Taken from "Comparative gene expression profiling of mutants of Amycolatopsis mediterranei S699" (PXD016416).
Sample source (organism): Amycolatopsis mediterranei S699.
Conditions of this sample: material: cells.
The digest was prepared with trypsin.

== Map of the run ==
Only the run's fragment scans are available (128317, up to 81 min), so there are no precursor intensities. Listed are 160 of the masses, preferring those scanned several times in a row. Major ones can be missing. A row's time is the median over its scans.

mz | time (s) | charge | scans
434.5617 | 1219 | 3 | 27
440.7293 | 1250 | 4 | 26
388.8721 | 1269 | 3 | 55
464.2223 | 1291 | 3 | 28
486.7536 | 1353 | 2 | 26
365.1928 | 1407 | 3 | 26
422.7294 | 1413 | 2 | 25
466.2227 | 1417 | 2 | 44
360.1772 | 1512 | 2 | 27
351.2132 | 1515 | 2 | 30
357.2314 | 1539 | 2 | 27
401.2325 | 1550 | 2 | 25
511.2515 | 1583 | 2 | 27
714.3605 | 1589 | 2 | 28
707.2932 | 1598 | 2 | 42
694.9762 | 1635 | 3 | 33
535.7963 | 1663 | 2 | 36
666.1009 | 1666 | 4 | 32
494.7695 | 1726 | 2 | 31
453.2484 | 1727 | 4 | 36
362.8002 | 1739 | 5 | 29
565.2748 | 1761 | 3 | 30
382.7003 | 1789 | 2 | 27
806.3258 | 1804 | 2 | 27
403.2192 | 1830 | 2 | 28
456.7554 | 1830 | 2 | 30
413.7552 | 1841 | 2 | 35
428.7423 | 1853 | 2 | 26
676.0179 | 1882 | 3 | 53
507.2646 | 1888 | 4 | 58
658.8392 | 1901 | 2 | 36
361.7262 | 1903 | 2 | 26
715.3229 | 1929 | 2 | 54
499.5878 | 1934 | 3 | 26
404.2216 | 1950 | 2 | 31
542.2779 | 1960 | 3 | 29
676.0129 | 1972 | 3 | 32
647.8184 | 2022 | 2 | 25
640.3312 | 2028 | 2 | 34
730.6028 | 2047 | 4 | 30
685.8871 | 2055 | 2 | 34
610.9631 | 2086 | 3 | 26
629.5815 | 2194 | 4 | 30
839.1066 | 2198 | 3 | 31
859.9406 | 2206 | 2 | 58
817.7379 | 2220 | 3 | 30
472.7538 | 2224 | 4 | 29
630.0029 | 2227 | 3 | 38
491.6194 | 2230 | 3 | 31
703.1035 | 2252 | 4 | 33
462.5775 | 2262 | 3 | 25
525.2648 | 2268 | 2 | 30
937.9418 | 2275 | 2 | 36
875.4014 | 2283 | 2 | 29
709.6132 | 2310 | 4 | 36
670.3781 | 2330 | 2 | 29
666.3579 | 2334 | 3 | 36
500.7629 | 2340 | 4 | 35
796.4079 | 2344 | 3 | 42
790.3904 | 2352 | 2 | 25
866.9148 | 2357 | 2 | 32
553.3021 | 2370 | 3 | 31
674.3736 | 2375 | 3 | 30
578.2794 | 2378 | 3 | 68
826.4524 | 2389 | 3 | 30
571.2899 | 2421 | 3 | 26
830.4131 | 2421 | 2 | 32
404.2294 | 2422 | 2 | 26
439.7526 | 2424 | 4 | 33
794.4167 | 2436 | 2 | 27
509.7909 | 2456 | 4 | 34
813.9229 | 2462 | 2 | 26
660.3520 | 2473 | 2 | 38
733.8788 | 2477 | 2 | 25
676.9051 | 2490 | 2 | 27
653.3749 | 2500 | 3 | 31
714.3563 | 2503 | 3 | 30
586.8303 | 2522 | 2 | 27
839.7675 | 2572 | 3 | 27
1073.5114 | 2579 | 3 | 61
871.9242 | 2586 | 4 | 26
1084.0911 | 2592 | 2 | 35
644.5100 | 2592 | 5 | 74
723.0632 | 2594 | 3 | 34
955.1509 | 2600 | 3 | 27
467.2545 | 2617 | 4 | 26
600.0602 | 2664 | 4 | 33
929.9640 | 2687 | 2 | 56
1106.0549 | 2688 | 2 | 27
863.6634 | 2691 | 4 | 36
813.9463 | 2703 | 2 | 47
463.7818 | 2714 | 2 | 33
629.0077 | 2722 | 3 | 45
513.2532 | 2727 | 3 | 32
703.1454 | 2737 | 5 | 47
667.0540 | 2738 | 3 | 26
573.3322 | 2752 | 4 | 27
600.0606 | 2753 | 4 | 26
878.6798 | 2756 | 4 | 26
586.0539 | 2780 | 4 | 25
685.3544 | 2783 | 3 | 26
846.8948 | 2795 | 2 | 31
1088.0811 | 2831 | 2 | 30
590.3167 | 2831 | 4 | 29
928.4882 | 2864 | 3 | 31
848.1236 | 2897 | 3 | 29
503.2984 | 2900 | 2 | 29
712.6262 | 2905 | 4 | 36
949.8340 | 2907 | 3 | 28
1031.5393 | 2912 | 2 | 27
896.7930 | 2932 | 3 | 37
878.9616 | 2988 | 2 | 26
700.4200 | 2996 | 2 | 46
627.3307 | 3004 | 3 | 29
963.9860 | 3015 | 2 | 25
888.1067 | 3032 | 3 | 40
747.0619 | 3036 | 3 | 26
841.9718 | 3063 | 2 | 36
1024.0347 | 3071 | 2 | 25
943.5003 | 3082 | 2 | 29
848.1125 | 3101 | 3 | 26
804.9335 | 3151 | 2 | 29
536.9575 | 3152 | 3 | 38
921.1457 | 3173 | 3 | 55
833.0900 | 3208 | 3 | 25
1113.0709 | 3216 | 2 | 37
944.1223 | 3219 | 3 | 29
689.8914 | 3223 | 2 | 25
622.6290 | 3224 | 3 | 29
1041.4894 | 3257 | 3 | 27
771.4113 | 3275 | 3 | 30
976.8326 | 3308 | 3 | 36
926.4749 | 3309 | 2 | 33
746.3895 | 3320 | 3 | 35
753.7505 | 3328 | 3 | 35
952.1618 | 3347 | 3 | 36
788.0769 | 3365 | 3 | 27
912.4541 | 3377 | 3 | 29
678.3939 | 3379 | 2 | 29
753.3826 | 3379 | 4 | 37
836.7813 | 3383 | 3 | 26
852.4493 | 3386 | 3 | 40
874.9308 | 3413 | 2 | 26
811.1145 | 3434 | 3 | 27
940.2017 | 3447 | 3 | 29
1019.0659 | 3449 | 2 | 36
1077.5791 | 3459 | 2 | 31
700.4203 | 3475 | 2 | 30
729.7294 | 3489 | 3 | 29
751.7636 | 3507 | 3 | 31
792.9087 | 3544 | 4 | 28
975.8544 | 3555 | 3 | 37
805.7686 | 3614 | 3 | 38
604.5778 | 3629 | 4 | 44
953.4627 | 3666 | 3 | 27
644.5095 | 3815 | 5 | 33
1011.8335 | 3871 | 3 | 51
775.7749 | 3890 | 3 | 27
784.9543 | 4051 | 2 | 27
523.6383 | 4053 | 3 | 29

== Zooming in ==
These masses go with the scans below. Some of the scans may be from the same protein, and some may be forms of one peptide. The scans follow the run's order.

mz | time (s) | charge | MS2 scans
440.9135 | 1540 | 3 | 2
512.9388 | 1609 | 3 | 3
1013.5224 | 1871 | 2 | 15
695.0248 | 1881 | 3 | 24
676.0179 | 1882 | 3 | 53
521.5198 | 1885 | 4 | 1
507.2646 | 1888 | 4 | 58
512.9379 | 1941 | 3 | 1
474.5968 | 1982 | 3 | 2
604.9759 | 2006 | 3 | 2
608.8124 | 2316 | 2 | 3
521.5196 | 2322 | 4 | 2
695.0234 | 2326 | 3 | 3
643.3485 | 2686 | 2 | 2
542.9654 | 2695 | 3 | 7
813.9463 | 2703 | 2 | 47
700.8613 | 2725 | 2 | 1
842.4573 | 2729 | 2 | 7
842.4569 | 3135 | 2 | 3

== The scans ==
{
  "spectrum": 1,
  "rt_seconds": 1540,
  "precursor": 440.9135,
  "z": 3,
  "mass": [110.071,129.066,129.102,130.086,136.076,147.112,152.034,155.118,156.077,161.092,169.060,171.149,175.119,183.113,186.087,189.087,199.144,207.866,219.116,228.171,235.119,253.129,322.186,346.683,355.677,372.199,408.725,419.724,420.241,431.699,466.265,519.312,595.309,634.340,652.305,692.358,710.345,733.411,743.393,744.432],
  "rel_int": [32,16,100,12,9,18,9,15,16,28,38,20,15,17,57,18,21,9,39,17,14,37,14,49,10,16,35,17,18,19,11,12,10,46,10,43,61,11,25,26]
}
Annotated peaks: 710.35 y7, 186.09 b2, 169.06 b2-NH3, 253.13 y2, 110.07 imm(H), 419.72 y8^2+, 156.08 y1, 235.12 y2-H2O, 466.27 b5-NH3, 355.68 y7^2+
ID: GQVVVKPGTTTPH
Confidence in the match: fairly high, 90%

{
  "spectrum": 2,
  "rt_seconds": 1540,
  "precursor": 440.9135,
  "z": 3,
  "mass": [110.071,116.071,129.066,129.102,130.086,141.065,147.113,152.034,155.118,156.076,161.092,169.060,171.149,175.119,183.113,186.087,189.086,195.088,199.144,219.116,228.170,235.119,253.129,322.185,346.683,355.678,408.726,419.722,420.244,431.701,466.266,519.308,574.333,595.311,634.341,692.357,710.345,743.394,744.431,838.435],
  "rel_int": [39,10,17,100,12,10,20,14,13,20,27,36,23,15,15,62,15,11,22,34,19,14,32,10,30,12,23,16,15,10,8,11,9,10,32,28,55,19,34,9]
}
The same precursor as scan 1 and at about the same time. Shared peaks include that scan's b2, y1, y2, y7, y7^2+ and y8^2+.
Annotated peaks: 186.09 b2, 710.35 y7, 110.07 imm(H), 169.06 b2-NH3, 253.13 y2, 156.08 y1, 419.72 y8^2+, 235.12 y2-H2O, 355.68 y7^2+, 838.44 y8, 466.27 b5-NH3
ID: GQVVVKPGTTTPH
Confidence in the match: fairly high, 85%

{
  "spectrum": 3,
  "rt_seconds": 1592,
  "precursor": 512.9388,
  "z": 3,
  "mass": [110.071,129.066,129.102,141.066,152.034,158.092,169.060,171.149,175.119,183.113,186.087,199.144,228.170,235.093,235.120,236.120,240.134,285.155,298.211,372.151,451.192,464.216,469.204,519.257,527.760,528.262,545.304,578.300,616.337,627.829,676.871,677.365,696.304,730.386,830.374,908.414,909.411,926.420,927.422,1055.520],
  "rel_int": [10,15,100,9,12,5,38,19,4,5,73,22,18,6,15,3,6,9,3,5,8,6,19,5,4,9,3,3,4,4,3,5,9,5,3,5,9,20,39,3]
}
Relative to scan 1, this peptide measures about 216.08 Da heavier. Shared peaks include that scan's b2. Moved by the same mass, divided by the ion's charge: that scan's y1 to 372.15 (y3 here), y2 to 469.20 (y4 here), y7 to 926.42 (y9 here), y8^2+ to 527.76 (y10^2+ here).
Annotated peaks: 186.09 b2, 169.06 b2-NH3, 926.42 y9, 469.20 y4, 110.07 imm(H), 285.16 b3, 451.19 y4-H2O, 235.09 y2, 372.15 y3, 908.41 y9-H2O, 158.09 a2, 527.76 y10^2+, 298.21 int. VVV
ID: GQVVVKPGTTTPHTD
Confidence in the match: high, 99%

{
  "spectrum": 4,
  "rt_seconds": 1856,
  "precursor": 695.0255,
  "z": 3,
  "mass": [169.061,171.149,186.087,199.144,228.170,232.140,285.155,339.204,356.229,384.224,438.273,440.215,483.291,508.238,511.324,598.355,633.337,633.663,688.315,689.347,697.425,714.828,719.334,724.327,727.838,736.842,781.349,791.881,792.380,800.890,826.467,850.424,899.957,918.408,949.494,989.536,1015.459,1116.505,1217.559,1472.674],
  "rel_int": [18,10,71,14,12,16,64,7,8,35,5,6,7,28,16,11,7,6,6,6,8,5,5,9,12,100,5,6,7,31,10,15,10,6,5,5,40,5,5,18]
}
Annotated peaks: 736.84 y13^2+, 186.09 b2, 285.16 b3, 1015.46 y8, 384.22 b4, 800.89 y14^2+, 508.24 y8^2+, 1472.67 y13, 169.06 b2-NH3, 232.14 y2, 850.42 y15^2+, 199.14 int. VV, 228.17 int. VK, 727.84 y13-H2O^2+, 899.96 y16^2+, 171.15 int. VV-CO, 724.33 y6, 356.23 a4, 483.29 b5, 792.38 y14-NH3^2+, 918.41 y7, 688.32 y12^2+, 791.88 y14-H2O^2+, 689.35 p-NH3^3+, 1116.51 y9, 1217.56 y10, 949.49 y17^2+
ID: GQVVVKPGTTTPH[Carbamidomethyl]TDFEGR
Confidence in the match: very low, 30%
Could also be: GQVVVKPGTTTPHTD[Carbamidomethyl]FEGR (very low, 20%); GQVVVKPGTTTPHTDFE[Carbamidomethyl]GR (very low, 20%)

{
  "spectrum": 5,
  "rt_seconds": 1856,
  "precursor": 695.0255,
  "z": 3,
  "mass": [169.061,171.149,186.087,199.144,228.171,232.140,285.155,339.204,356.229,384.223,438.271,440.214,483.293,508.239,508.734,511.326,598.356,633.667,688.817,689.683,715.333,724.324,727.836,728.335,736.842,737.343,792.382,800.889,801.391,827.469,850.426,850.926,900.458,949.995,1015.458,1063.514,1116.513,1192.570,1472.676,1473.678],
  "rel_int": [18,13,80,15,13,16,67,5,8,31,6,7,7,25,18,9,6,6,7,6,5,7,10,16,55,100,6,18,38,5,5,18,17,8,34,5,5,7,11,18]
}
Against scan 3, this peptide measures about 546.26 Da heavier. The peaks in common include that scan's b2 and b3. Shifted by that mass, divided by the ion's charge: that scan's y4 to 1015.46 (y8 here), y9 to 1472.68 (y13 here), y10^2+ to 800.89 (y14^2+ here).
Annotated peaks: 186.09 b2, 285.16 b3, 736.84 y13^2+, 1015.46 y8, 384.22 b4, 1473.68 y13 isotope, 169.06 b2-NH3, 800.89 y14^2+, 232.14 y2, 728.34 y13-NH3^2+, 199.14 int. VV, 171.15 int. VV-CO, 228.17 int. VK, 1472.68 y13, 727.84 y13-H2O^2+, 356.23 a4, 724.32 y6, 483.29 b5, 792.38 y14-NH3^2+, 1116.51 y9, 850.43 y15^2+
ID: GQVVVKPGTTTPH[Carbamidomethyl]TDFEGR
Confidence in the match: medium, 70%

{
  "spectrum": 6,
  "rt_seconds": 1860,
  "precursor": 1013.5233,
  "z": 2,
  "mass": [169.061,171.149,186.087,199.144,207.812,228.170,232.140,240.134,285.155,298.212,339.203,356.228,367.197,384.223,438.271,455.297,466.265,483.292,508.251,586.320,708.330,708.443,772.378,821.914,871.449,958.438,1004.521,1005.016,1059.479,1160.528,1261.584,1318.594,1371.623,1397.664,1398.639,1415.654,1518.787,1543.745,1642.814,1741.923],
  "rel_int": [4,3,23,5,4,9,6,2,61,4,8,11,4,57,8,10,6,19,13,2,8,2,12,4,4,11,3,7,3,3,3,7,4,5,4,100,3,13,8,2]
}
Relative to scan 3, the neutral mass is about 489.24 Da heavier. Recurring here: scan 3's b2 and b3. Moved by the same mass, divided by the ion's charge: scan 3's y4 to 958.44 (y8 here), y9 to 1415.65 (y13 here), y10^2+ to 772.38 (y14^2+ here).
Annotated peaks: 1415.65 y13, 285.16 b3, 384.22 b4, 186.09 b2, 483.29 b5, 1543.75 y14, 508.25 y4, 772.38 y14^2+, 958.44 y8, 356.23 a4, 455.30 a5, 228.17 int. VK, 708.33 y13^2+, 1642.81 y15, 1318.59 y12, 466.27 b5-NH3, 232.14 y2, 199.14 int. VV, 298.21 int. VVV, 367.20 b4-NH3, 821.91 y15^2+, 169.06 b2-NH3, 871.45 y16^2+, 1518.79 b15, 1059.48 y9, 1160.53 y10, 1004.52 p-H2O^2+, 1261.58 y11, 171.15 int. VV-CO, 708.44 b7
ID: GQVVVKPGTTTPHTDFEGR
Confidence in the match: high, 99%

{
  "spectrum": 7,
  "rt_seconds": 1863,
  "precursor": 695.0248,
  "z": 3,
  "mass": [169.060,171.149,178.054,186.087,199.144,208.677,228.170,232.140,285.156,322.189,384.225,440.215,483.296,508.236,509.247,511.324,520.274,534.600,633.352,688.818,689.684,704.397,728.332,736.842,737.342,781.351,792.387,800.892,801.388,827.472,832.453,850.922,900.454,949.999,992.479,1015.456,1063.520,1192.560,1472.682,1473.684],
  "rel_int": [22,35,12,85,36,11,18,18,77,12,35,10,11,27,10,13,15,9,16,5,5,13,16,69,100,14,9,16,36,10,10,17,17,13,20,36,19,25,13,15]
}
Annotated peaks: 737.34 y13^2+ isotope, 186.09 b2, 285.16 b3, 736.84 y13^2+, 1015.46 y8, 199.14 int. VV, 384.23 b4, 171.15 int. VV-CO, 508.24 y8^2+, 169.06 b2-NH3, 232.14 y2, 228.17 int. VK, 800.89 y14^2+, 728.33 y13-NH3^2+, 1473.68 y13 isotope, 781.35 y6, 1472.68 y13, 483.30 b5, 792.39 y14-NH3^2+
ID: GQVVVKPGTTTPHTD[Carbamidomethyl]FEGR
Confidence in the match: very low, 20%
Could also be: GQVVVKPGTTTPHTDFE[Carbamidomethyl]GR (very low, 20%)

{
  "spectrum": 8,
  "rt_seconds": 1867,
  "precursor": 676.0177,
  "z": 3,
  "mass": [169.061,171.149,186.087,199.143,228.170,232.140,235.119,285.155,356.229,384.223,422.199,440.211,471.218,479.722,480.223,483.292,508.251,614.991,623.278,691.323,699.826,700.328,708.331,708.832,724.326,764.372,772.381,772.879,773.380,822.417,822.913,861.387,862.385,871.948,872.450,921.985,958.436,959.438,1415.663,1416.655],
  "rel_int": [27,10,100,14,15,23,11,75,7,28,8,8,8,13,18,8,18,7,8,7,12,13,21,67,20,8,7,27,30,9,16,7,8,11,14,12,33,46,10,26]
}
Same neutral mass as scan 6, in a different charge state and at about the same time. Shared peaks include scan 6's b4, b5, y2, y4, y8, y13, y13^2+ and y14^2+.
Annotated peaks: 186.09 b2, 285.16 b3, 958.44 y8, 384.22 b4, 169.06 b2-NH3, 232.14 y2, 708.33 y13^2+, 724.33 y6, 508.25 y4, 228.17 int. VK, 199.14 int. VV, 479.72 y8^2+, 235.12 int. PH, 171.15 int. VV-CO, 1415.66 y13, 623.28 y5, 483.29 b5, 772.38 y14^2+, 861.39 y7, 356.23 a4
ID: GQVVVKPGTTTPHTDFEGR
Confidence in the match: high, 99%

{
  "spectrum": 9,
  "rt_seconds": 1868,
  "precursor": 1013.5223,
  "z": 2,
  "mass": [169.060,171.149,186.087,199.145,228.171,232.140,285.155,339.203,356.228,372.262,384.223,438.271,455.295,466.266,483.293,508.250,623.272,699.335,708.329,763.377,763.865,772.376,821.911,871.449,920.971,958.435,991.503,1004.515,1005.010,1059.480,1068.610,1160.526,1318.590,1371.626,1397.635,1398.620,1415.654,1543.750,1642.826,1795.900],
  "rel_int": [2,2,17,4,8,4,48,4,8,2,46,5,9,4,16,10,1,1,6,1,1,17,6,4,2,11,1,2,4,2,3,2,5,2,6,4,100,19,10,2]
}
Same neutral mass as scan 8, at another charge and at about the same time. Recurring here: scan 8's b5, y2, y4, y5, y8, y13, y13^2+ and y14^2+.
Annotated peaks: 1415.65 y13, 285.16 b3, 384.22 b4, 1543.75 y14, 186.09 b2, 772.38 y14^2+, 483.29 b5, 958.44 y8, 1642.83 y15, 508.25 y4, 455.30 a5, 356.23 a4, 228.17 int. VK, 708.33 y13^2+, 1397.64 y13-H2O, 821.91 y15^2+, 1318.59 y12, 871.45 y16^2+, 1398.62 y13-NH3, 466.27 b5-NH3, 1005.01 p-NH3^2+, 232.14 y2, 199.15 int. VV, 1068.61 b11, 169.06 b2-NH3, 1059.48 y9, 1160.53 y10, 1004.52 p-H2O^2+, 171.15 int. VV-CO, 920.97 y17^2+, 763.38 y14-H2O^2+, 623.27 y5, 763.87 y14-NH3^2+, 699.34 y13-H2O^2+
ID: GQVVVKPGTTTPHTDFEGR
Confidence in the match: high, 99%

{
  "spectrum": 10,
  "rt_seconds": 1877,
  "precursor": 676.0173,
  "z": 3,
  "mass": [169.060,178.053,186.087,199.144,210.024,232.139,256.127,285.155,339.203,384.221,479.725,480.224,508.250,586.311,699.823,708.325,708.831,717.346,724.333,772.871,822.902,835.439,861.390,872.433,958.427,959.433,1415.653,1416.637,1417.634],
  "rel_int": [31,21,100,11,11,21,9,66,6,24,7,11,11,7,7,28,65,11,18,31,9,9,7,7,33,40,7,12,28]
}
Same neutral mass as scan 9, at another charge and at about the same time. Recurring here: that scan's b2, b3, b4, y2, y4, y8, y13 and y13^2+.
Annotated peaks: 186.09 b2, 285.16 b3, 959.43 y8 isotope, 958.43 y8, 169.06 b2-NH3, 708.33 y13^2+, 384.22 b4, 232.14 y2, 724.33 y6, 199.14 int. VV, 508.25 y4, 256.13 int. PGT, 699.82 y13-NH3^2+, 1415.65 y13, 861.39 y7, 479.73 y8^2+
ID: GQVVVKPGTTTPHTDFEGR
Confidence in the match: high, 99%

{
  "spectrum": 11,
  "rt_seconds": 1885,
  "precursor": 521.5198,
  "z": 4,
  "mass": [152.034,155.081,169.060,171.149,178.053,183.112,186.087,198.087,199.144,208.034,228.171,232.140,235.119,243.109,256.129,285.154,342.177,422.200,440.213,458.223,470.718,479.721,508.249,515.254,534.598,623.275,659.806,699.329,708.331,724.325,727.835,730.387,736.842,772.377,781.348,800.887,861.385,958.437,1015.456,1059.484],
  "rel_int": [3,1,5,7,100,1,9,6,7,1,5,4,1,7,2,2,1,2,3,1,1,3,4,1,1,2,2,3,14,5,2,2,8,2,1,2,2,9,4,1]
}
Against scan 6, this peptide measures about 57.02 Da heavier. Recurring here: scan 6's y2, y4, y8, y9, y13^2+ and y14^2+. Moved by the same mass: scan 6's b2 to 243.11, b3 to 342.18.
Annotated peaks: 708.33 y13^2+, 958.44 y8, 243.11 b2, 724.33 y6, 508.25 y4, 232.14 y2, 699.33 y13-H2O^2+, 479.72 y8^2+, 772.38 y14^2+, 623.28 y5, 256.13 int. PGT, 659.81 y12^2+, 861.39 y7, 342.18 b3, 458.22 int. PGTTT, 515.25 y14^3+, 470.72 y8-H2O^2+, 1059.48 y9
ID: [Carbamidomethyl]-GQVVVKPGTTTPHTDFEGR
Confidence in the match: low, 60%
Could also be: GQVVVK[Carbamidomethyl]PGTTTPHTDFEGR (very low, 15%)

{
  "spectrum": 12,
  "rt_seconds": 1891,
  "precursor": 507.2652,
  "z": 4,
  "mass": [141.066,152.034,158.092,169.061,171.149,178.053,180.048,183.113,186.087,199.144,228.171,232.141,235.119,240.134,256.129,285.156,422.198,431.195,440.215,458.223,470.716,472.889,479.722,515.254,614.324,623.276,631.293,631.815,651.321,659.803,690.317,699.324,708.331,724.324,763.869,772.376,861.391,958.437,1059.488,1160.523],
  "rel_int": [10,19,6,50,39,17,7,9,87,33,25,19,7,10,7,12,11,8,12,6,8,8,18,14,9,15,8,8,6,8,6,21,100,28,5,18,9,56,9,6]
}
The same neutral mass as scan 6, in a different charge state. The peaks in common include that scan's b2, b3, y2, y8, y9, y10, y13^2+ and y14^2+.
Annotated peaks: 708.33 y13^2+, 186.09 b2, 958.44 y8, 169.06 b2-NH3, 171.15 int. VV-CO, 199.14 int. VV, 724.32 y6, 228.17 int. VK, 699.32 y13-H2O^2+, 232.14 y2, 479.72 y8^2+, 772.38 y14^2+, 623.28 y5, 515.25 y14^3+, 285.16 b3, 614.32 y17^3+, 1059.49 y9, 861.39 y7, 431.20 y7^2+, 659.80 y12^2+, 470.72 y8-H2O^2+, 631.29 y11^2+, 235.12 int. PH, 256.13 int. PGT, 458.22 int. PGTTT, 1160.52 y10, 158.09 a2, 763.87 y14-NH3^2+
ID: GQVVVKPGTTTPHTDFEGR
Confidence in the match: high, 99%

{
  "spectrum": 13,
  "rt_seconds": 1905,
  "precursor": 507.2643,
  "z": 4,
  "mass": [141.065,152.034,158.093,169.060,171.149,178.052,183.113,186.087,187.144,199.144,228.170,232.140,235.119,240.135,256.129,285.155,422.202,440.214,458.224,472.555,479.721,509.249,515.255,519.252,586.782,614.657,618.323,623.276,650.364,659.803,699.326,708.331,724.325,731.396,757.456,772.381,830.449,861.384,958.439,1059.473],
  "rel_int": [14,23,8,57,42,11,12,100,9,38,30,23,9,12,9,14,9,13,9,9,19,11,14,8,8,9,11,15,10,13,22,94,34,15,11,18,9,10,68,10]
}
The same neutral mass as scan 9, in a different charge state. The peaks in common include that scan's b2, b3, y2, y5, y8, y13^2+ and y14^2+.
Annotated peaks: 186.09 b2, 708.33 y13^2+, 958.44 y8, 169.06 b2-NH3, 171.15 int. VV-CO, 199.14 int. VV, 724.33 y6, 228.17 int. VK, 232.14 y2, 699.33 y13-H2O^2+, 479.72 y8^2+, 772.38 y14^2+, 623.28 y5, 285.16 b3, 515.26 y14^3+, 659.80 y12^2+, 861.38 y7, 256.13 int. PGT, 235.12 int. PH, 458.22 int. PGTTT, 472.56 y13^3+, 158.09 a2
ID: GQVVVKPGTTTPHTDFEGR
Confidence in the match: high, 99%

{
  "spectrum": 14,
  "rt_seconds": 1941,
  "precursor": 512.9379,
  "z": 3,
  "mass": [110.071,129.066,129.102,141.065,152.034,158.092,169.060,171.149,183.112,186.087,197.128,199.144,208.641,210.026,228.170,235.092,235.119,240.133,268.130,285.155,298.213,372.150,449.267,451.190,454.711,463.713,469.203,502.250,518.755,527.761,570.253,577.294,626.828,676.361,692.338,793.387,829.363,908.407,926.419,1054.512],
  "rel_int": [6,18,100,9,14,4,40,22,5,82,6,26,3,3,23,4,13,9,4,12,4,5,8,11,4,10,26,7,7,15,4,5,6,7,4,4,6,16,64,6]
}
Same precursor as scan 3, but 6 min later. Shared peaks include that scan's b2, b3, y2, y3, y4, y9 and y10^2+.
Annotated peaks: 186.09 b2, 926.42 y9, 169.06 b2-NH3, 199.14 int. VV, 469.20 y4, 228.17 int. VK, 171.15 int. VV-CO, 908.41 y9-H2O, 527.76 y10^2+, 235.12 int. PH, 285.16 b3, 451.19 y4-H2O, 463.71 y9^2+, 676.36 y13^2+, 518.76 y10-H2O^2+, 626.83 y12^2+, 110.07 imm(H), 829.36 y8, 1054.51 y10, 372.15 y3, 577.29 y11^2+, 570.25 y5, 235.09 y2, 454.71 y9-H2O^2+, 298.21 int. VVV, 268.13 b3-NH3, 158.09 a2
ID: GQVVVKPGTTTPHTD
Confidence in the match: high, 99%

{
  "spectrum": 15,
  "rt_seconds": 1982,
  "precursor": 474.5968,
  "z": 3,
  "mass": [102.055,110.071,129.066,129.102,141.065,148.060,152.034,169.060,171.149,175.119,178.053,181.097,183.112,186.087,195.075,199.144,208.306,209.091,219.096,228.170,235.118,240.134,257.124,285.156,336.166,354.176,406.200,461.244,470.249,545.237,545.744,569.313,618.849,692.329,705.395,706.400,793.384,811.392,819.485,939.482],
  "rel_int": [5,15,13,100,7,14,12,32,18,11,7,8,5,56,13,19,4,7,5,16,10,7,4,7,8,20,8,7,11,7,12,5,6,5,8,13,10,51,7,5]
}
Relative to scan 1, this peptide measures about 101.05 Da heavier. Shared peaks include that scan's b2. Moved by the same mass, divided by the ion's charge: scan 1's y1 to 257.12 (y2 here), y2 to 354.18 (y3 here), y7 to 811.39 (y8 here), y7^2+ to 406.20 (y8^2+ here), y8^2+ to 470.25 (y9^2+ here).
Annotated peaks: 186.09 b2, 811.39 y8, 169.06 b2-NH3, 354.18 y3, 199.14 int. VV, 171.15 int. VV-CO, 228.17 int. VK, 110.07 imm(H), 129.07 y2^2+, 470.25 y9^2+, 793.38 y8-H2O, 235.12 int. PH, 336.17 y3-H2O, 406.20 y8^2+, 285.16 b3, 461.24 y9-H2O^2+, 618.85 y12^2+, 102.06 y1-H2O, 939.48 y9, 569.31 y11^2+, 257.12 y2
ID: GQVVVKPGTTTPHT
Confidence in the match: fairly high, 90%

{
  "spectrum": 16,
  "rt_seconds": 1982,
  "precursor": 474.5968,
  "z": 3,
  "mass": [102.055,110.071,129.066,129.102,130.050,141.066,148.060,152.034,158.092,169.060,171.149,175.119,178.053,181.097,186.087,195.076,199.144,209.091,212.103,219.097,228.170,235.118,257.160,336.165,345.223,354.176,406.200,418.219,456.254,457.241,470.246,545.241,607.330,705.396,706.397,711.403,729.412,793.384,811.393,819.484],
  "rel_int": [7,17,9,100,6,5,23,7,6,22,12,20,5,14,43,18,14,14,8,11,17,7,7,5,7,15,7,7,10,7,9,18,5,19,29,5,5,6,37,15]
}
The same precursor as scan 15 and at about the same time. The peaks in common include that scan's b2, y2^2+, y3, y8, y8^2+ and y9^2+.
Annotated peaks: 186.09 b2, 811.39 y8, 169.06 b2-NH3, 110.07 imm(H), 354.18 y3, 129.07 y2^2+, 470.25 y9^2+, 406.20 y8^2+, 102.06 y1-H2O, 257.16 a3, 793.38 y8-H2O, 158.09 a2, 336.17 y3-H2O
ID: GQVVVKPGTTTPHT
Confidence in the match: fairly high, 90%

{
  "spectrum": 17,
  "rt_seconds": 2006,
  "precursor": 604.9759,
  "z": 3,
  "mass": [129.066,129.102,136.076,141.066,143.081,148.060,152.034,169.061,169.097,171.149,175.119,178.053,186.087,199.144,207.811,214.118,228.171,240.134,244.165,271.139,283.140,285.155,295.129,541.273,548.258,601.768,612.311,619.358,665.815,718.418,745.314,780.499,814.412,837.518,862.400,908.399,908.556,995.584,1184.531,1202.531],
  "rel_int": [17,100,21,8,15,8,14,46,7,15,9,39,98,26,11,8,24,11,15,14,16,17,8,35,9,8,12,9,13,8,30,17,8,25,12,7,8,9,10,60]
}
Against scan 13, this peptide measures about 213.12 Da lighter. Shared peaks include that scan's b2 and b3. Moved by the same mass, divided by the ion's charge: that scan's y8 to 745.31 (y6 here), y13^2+ to 601.77 (y11^2+ here), y14^2+ to 665.82 (y12^2+ here).
Annotated peaks: 186.09 b2, 1202.53 y11, 169.06 b2-NH3, 745.31 y6, 285.16 b3, 665.82 y12^2+, 1184.53 y11-H2O, 814.41 y15^2+, 601.77 y11^2+, 148.06 y1, 295.13 y2
ID: GQVVVKPGTTTPHTDFE
Confidence in the match: fairly high, 90%

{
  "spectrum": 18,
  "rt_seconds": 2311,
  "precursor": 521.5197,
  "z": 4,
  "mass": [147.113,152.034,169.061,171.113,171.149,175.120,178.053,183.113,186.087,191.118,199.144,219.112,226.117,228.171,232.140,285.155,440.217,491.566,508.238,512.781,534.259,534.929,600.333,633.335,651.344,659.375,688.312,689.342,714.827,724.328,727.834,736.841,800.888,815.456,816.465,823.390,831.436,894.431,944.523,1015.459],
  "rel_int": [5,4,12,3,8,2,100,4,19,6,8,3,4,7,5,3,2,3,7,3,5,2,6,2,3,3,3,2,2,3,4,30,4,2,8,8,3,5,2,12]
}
Against scan 6, this peptide measures about 57.02 Da heavier. Recurring here: that scan's b2, b3 and y2. Shifted by that mass, divided by the ion's charge: that scan's y8 to 1015.46, y13^2+ to 736.84, y14^2+ to 800.89.
Annotated peaks: 736.84 y13^2+, 186.09 b2, 169.06 b2-NH3, 1015.46 y8, 508.24 y8^2+, 534.26 y14^3+, 232.14 y2, 727.83 y13-H2O^2+, 800.89 y14^2+, 688.31 y12^2+, 491.57 y13^3+, 724.33 y6, 285.16 b3, 633.34 y17^3+, 175.12 y1
ID: GQVVVKPGTTTPH[Carbamidomethyl]TDFEGR
Confidence in the match: medium, 65%

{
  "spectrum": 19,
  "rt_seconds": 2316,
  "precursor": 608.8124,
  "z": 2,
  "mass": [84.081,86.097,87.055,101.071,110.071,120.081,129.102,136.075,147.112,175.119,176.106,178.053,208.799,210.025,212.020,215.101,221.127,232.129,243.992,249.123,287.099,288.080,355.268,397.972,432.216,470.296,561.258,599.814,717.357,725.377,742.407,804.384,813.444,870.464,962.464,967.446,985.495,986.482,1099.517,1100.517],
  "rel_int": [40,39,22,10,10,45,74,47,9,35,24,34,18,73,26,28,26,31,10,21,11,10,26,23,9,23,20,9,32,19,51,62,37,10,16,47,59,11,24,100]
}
Annotated peaks: 985.50 b10, 742.41 b7, 84.08 imm(K-NH3), 86.10 imm(L/I), 813.44 b8, 232.13 y2, 215.10 y2-NH3, 355.27 b3, 470.30 b4, 87.06 imm(N), 725.38 b7-NH3, 287.10 int. GDN, 101.07 imm(Q), 870.46 b9, 599.81 p-H2O^2+
ID: KLLDSGQAGDNV
Confidence in the match: high, 99%

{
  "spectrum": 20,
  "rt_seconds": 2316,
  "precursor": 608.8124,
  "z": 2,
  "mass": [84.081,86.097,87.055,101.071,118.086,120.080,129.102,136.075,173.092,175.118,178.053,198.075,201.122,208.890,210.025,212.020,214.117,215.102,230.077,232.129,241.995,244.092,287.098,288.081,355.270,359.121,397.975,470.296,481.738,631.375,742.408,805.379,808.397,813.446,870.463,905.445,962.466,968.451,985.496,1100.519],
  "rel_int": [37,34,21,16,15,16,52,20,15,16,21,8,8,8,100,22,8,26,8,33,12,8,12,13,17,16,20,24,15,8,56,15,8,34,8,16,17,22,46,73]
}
The same precursor as scan 19 and at about the same time. The peaks in common include that scan's b3, b4, b7, b8, b9, b10 and y2.
Annotated peaks: 742.41 b7, 985.50 b10, 84.08 imm(K-NH3), 86.10 imm(L/I), 813.45 b8, 232.13 y2, 215.10 y2-NH3, 470.30 b4, 87.06 imm(N), 355.27 b3, 101.07 imm(Q), 118.09 y1, 287.10 int. GDN, 244.09 int. AGD, 870.46 b9, 214.12 y2-H2O
ID: KLLDSGQAGDNV
Confidence in the match: high, 99%

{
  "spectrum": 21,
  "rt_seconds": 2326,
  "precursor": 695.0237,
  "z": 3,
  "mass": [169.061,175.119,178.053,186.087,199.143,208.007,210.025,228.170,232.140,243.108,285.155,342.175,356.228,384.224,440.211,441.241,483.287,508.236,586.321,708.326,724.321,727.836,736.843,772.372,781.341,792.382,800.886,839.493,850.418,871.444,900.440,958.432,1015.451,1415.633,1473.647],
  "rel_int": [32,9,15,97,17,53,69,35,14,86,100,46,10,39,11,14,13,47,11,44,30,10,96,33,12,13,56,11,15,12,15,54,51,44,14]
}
Against scan 6, this peptide measures about 57.02 Da heavier. Shared peaks include that scan's b2, b3, b4, b5 and y2. Shifted by that mass, divided by the ion's charge: that scan's y8 to 1015.45, y13^2+ to 736.84, y14^2+ to 800.89, y15^2+ to 850.42.
Annotated peaks: 285.16 b3, 186.09 b2, 736.84 y13^2+, 800.89 y14^2+, 1015.45 y8, 508.24 y8^2+, 384.22 b4, 228.17 int. VK, 169.06 b2-NH3, 724.32 y6, 199.14 int. VV, 850.42 y15^2+, 232.14 y2, 483.29 b5, 792.38 y14-NH3^2+, 727.84 y13-H2O^2+, 356.23 a4, 175.12 y1
ID: GQVVVKPGTTTPH[Carbamidomethyl]TDFEGR
Confidence in the match: low, 55%
Could also be: GQVVVKPGTTTPHTD[Carbamidomethyl]FEGR (very low, 10%); GQVVVKPGTTTPHTDFE[Carbamidomethyl]GR (very low, 10%)

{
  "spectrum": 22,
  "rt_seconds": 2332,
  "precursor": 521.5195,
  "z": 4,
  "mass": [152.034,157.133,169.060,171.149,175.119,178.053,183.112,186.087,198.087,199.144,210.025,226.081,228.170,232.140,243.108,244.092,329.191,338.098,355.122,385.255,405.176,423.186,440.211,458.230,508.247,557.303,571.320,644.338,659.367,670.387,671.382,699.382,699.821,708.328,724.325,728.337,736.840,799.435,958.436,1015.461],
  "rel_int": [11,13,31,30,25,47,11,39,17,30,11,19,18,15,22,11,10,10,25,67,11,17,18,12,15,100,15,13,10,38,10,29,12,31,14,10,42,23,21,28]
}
Annotated peaks: -
ID: no confident match

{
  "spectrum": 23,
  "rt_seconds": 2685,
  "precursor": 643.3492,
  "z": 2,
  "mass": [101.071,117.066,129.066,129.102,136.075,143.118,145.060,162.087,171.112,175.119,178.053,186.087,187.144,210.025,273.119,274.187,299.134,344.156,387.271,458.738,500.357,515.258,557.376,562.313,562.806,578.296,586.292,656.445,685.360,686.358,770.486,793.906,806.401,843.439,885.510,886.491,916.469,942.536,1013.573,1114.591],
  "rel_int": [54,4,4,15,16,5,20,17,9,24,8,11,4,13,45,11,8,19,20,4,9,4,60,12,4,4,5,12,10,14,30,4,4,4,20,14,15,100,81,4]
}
Annotated peaks: 942.54 y9, 1013.57 y10, 557.38 y5, 101.07 imm(Q), 273.12 b3, 770.49 y7, 175.12 y1, 885.51 y8, 387.27 y3, 145.06 b2, 344.16 b4, 656.45 y6, 562.31 y11-H2O^2+, 186.09 int. GQ, 274.19 y2, 171.11 int. GL, 500.36 y4, 143.12 int. GL-CO, 562.81 y11-NH3^2+, 117.07 a2, 129.07 int. AG
ID: SGQAGDNVGLLVR
Confidence in the match: high, 99%

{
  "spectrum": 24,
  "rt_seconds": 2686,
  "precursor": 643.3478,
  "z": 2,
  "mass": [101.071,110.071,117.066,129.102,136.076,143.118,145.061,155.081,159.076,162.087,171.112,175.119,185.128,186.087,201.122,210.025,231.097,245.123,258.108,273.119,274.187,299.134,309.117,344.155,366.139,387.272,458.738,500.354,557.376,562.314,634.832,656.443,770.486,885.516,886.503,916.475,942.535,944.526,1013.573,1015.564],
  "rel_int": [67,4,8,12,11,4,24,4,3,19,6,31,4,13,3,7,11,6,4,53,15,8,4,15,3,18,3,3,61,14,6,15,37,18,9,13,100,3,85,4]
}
The same precursor as scan 23 and at about the same time. Shared peaks include that scan's y3, y4, y5, y6, y7, y8, y9 and y10.
Annotated peaks: 942.54 y9, 1013.57 y10, 101.07 imm(Q), 557.38 y5, 273.12 b3, 770.49 y7, 175.12 y1, 145.06 b2, 885.52 y8, 387.27 y3, 344.16 b4, 656.44 y6, 274.19 y2, 562.31 y11-H2O^2+, 186.09 int. GQ, 117.07 a2, 245.12 a3, 171.11 int. GL, 634.83 p-NH3^2+, 143.12 int. GL-CO, 500.35 y4
ID: SGQAGDNVGLLVR
Confidence in the match: high, 99%

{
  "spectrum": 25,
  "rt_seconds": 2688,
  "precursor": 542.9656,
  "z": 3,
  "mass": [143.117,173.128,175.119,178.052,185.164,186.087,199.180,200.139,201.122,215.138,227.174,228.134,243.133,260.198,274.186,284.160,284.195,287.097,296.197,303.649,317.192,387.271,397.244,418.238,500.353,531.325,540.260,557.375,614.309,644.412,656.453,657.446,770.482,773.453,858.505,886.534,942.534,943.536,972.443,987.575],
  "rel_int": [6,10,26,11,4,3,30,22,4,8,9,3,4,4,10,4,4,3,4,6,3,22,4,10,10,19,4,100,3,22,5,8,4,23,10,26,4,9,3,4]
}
Against scan 23, the neutral mass is about 341.19 Da heavier. The peaks in common include that scan's y1, y2, y3, y4, y5, y7 and y9. Moved by the same mass: that scan's b3 to 614.31 (b6 here).
Annotated peaks: 557.38 y5, 199.18 a2, 175.12 y1, 387.27 y3, 274.19 y2, 500.35 y4, 227.17 b2, 942.53 y9, 770.48 y7, 284.20 int. GLL, 614.31 b6, 186.09 int. GQ, 287.10 int. GDN
ID: LLDSGQAGDNVGLLVR
Confidence in the match: high, 99%
Probable second peptide in the scan: VTLELLTAAR (2+, m/z 543.83): 201.12 b2, 317.19 y3, 418.24 y4, 531.33 y5, 773.45 y7, 886.53 y8, 987.58 y9

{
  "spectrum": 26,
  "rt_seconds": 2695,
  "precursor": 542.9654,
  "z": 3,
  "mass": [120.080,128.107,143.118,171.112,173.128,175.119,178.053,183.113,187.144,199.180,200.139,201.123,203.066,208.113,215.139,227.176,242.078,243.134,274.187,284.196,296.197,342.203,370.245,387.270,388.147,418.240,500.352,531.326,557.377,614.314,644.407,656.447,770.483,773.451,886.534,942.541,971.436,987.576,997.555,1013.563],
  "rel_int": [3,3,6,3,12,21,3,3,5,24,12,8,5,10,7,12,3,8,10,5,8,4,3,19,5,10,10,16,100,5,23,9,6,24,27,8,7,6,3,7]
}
The same precursor as scan 25 and at about the same time. Shared peaks include that scan's b6, y1, y2, y3, y4, y5, y7 and y9.
Annotated peaks: 557.38 y5, 199.18 a2, 175.12 y1, 387.27 y3, 227.18 b2, 500.35 y4, 274.19 y2, 656.45 y6, 942.54 y9, 1013.56 y10, 971.44 b10, 770.48 y7, 143.12 int. GL-CO, 203.07 int. DS, 614.31 b6, 284.20 int. GLL, 388.15 int. DSGQ, 342.20 b3, 171.11 int. GL, 370.25 y3-NH3
ID: LLDSGQAGDNVGLLVR
Confidence in the match: high, 99%
Probable second peptide in the scan: VTLELLTAAR (2+, m/z 543.83): 201.12 b2, 418.24 y4, 531.33 y5, 644.41 y6, 773.45 y7, 886.53 y8, 987.58 y9

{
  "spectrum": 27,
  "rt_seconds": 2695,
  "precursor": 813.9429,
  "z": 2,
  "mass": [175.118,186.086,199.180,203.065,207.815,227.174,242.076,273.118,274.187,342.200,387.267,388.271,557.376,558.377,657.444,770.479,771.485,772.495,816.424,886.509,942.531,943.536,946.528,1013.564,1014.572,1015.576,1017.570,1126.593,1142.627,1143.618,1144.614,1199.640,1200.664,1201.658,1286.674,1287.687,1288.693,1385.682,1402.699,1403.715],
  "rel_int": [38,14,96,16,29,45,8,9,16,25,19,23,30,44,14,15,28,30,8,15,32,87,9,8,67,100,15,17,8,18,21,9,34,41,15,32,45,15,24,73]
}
The same neutral mass as scan 26, in a different charge state and at about the same time. Recurring here: that scan's b3, y1, y2, y3, y5, y7, y9 and y10.
Annotated peaks: 199.18 a2, 227.17 b2, 175.12 y1, 942.53 y9, 557.38 y5, 342.20 b3, 387.27 y3, 274.19 y2, 770.48 y7, 273.12 int. SGQ, 1013.56 y10
ID: LLDSGQAGDNVGLLVR
Confidence in the match: high, 99%

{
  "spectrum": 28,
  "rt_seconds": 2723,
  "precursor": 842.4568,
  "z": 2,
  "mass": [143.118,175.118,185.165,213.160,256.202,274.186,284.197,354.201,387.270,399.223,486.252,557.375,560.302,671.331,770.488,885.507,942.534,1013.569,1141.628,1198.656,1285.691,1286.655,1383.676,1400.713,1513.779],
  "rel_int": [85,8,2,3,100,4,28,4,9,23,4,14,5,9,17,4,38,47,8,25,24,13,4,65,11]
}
Relative to scan 25, this peptide measures about 57.02 Da heavier. The peaks in common include scan 25's y1, y2, y3, y5, y7 and y9. Shifted by that mass: scan 25's b2 to 284.20, b6 to 671.33.
Annotated peaks: 256.20 a2, 143.12 a1, 1400.71 y14, 1013.57 y10, 942.53 y9, 284.20 b2, 1198.66 y12, 1285.69 y13, 399.22 b3, 770.49 y7, 557.38 y5, 1513.78 y15, 671.33 b6, 387.27 y3, 175.12 y1, 1141.63 y11, 1383.68 y14-NH3, 885.51 y8, 274.19 y2, 486.25 b4, 213.16 int. LV, 185.17 int. LV-CO
ID: [Carbamidomethyl]-LLDSGQAGDNVGLLVR
Confidence in the match: medium, 70%

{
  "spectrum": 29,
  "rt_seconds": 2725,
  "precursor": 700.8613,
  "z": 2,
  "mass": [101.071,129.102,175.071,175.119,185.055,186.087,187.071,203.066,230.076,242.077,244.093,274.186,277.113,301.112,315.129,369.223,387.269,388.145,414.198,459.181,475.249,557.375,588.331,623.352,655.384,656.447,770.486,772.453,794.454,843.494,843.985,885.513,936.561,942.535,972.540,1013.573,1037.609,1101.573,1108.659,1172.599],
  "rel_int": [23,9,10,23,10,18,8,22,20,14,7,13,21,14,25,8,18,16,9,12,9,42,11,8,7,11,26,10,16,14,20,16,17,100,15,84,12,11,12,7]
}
Compared with scan 23, the neutral mass is about 115.02 Da heavier. Shared peaks include scan 23's y2, y3, y5, y6, y7, y8, y9 and y10. Moved by the same mass: that scan's b3 to 388.15 (b4 here), b4 to 459.18 (b5 here).
Annotated peaks: 942.54 y9, 1013.57 y10, 557.38 y5, 770.49 y7, 175.12 y1, 101.07 imm(Q), 203.07 b2, 230.08 int. DN, 387.27 y3, 186.09 int. GQ, 388.15 b4, 885.51 y8, 242.08 b3-H2O, 274.19 y2, 459.18 b5, 656.45 y6, 175.07 a2, 185.06 b2-H2O, 244.09 int. AGD
ID: DSGQAGDNVGLLVR
Confidence in the match: high, 99%

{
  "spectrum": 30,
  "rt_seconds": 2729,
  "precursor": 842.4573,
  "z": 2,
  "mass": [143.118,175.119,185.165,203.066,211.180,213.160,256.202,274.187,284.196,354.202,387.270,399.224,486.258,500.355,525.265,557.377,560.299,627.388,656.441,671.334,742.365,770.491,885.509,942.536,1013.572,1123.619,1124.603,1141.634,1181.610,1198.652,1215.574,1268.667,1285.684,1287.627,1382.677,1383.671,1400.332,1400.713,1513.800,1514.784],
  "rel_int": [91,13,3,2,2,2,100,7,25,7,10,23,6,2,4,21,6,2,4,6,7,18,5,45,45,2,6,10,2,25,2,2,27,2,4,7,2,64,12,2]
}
Relative to scan 25, the neutral mass is about 57.03 Da heavier. Shared peaks include scan 25's y1, y2, y3, y4, y5, y7 and y9. Moved by the same mass: scan 25's b2 to 284.20, b6 to 671.33.
Annotated peaks: 256.20 a2, 143.12 a1, 1400.71 y14, 1013.57 y10, 942.54 y9, 1285.68 y13, 284.20 b2, 1198.65 y12, 399.22 b3, 557.38 y5, 770.49 y7, 175.12 y1, 1513.80 y15, 1141.63 y11, 387.27 y3, 742.37 b7, 274.19 y2, 1383.67 y14-NH3, 671.33 b6, 486.26 b4, 1124.60 y11-NH3, 885.51 y8, 525.27 b5-H2O, 656.44 y6, 185.17 int. LV-CO, 213.16 int. LV, 1268.67 y13-NH3, 203.07 int. DS, 500.36 y4, 1123.62 y11-H2O
ID: [Carbamidomethyl]-LLDSGQAGDNVGLLVR
Confidence in the match: medium, 80%

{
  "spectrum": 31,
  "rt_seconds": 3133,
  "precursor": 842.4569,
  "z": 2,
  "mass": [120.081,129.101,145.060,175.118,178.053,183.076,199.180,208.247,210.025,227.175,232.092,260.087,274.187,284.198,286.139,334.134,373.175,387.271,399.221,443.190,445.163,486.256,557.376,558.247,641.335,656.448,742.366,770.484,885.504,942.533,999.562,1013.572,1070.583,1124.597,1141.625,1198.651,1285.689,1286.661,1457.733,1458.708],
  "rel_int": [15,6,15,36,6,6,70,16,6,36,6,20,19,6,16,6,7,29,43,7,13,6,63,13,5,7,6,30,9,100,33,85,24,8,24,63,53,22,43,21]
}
Against scan 25, this peptide measures about 57.02 Da heavier. The peaks in common include scan 25's b2, y1, y2, y3, y5, y7 and y9.
Annotated peaks: 942.53 y9, 1013.57 y10, 199.18 a2, 557.38 y5, 1198.65 y12, 1285.69 y13, 1457.73 y14, 399.22 b3, 175.12 y1, 227.18 b2, 770.48 y7, 387.27 y3, 1141.63 y11, 260.09 int. D[Carbamidomethyl]S, 274.19 y2, 286.14 int. LD[Carbamidomethyl], 145.06 int. SG, 445.16 int. D[Carbamidomethyl]SGQ, 885.50 y8, 1124.60 y11-NH3, 656.45 y6, 232.09 int. D[Carbamidomethyl]S-CO, 742.37 b7, 486.26 b4, 284.20 int. GLL
ID: LLD[Carbamidomethyl]SGQAGDNVGLLVR
Confidence in the match: fairly high, 90%

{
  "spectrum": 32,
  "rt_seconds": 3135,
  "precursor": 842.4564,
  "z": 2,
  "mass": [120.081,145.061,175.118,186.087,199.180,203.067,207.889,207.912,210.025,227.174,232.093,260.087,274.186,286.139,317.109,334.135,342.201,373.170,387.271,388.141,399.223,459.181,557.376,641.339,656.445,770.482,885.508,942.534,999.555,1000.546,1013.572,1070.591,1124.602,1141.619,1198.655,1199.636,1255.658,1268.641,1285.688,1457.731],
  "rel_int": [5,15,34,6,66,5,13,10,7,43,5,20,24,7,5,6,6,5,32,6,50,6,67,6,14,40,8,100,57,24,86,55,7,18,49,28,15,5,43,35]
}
Same precursor as scan 31 and at about the same time. The peaks in common include scan 31's y7, y8, y9, y10, y11, y12, y13 and y14.
Annotated peaks: 942.53 y9, 1013.57 y10, 557.38 y5, 199.18 a2, 399.22 b3, 1198.66 y12, 1285.69 y13, 227.17 b2, 770.48 y7, 1457.73 y14, 175.12 y1, 387.27 y3, 274.19 y2, 260.09 int. D[Carbamidomethyl]S, 1141.62 y11, 145.06 int. SG, 656.45 y6, 885.51 y8, 286.14 int. LD[Carbamidomethyl], 1124.60 y11-NH3, 186.09 int. GQ, 373.17 int. LD[Carbamidomethyl]S, 317.11 int. D[Carbamidomethyl]SG, 232.09 int. D[Carbamidomethyl]S-CO
ID: LLD[Carbamidomethyl]SGQAGDNVGLLVR
Confidence in the match: fairly high, 90%

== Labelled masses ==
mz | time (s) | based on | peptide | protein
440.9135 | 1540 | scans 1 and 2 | GQVVVKPGTTTPH | tuf
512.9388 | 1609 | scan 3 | GQVVVKPGTTTPHTD | tuf
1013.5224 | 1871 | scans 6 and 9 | GQVVVKPGTTTPHTDFEGR | tuf
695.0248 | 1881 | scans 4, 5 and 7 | GQVVVKPGTTTPH[Carbamidomethyl]TDFEGR (uncertain) | tuf, if the peptide is right
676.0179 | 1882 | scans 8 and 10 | GQVVVKPGTTTPHTDFEGR | tuf
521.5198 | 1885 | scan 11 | [Carbamidomethyl]-GQVVVKPGTTTPHTDFEGR (uncertain) | tuf, if the peptide is right
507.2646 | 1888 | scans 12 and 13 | GQVVVKPGTTTPHTDFEGR | tuf
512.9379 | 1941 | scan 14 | GQVVVKPGTTTPHTD | tuf
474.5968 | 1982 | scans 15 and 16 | GQVVVKPGTTTPHT | tuf
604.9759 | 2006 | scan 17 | GQVVVKPGTTTPHTDFE | tuf
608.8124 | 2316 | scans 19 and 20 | KLLDSGQAGDNV | tuf
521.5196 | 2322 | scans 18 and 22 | GQVVVKPGTTTPH[Carbamidomethyl]TDFEGR (uncertain) | tuf, if the peptide is right
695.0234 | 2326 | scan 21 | GQVVVKPGTTTPH[Carbamidomethyl]TDFEGR (uncertain) | tuf, if the peptide is right
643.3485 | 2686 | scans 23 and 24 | SGQAGDNVGLLVR | tuf
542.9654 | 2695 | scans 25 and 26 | LLDSGQAGDNVGLLVR | tuf
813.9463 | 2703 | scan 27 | LLDSGQAGDNVGLLVR | tuf
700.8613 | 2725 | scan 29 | DSGQAGDNVGLLVR | tuf
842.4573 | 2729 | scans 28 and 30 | [Carbamidomethyl]-LLDSGQAGDNVGLLVR (uncertain) | tuf, if the peptide is right
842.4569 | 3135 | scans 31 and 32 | LLD[Carbamidomethyl]SGQAGDNVGLLVR | tuf

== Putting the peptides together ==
- Scans 1, 2, 3, 6, 8, 9, 10, 12, 13, 14, 15, 16, 17, 19, 20, 23, 24, 25, 26, 27, 29, 31 and 32: 9 peptides of Elongation factor Tu (tuf, A0A9R0NR97). These scans cover residues 267-283 and 293-311 of its 397 residues. Scans 4, 5, 7, 11, 18, 21, 28 and 30 may belong here too.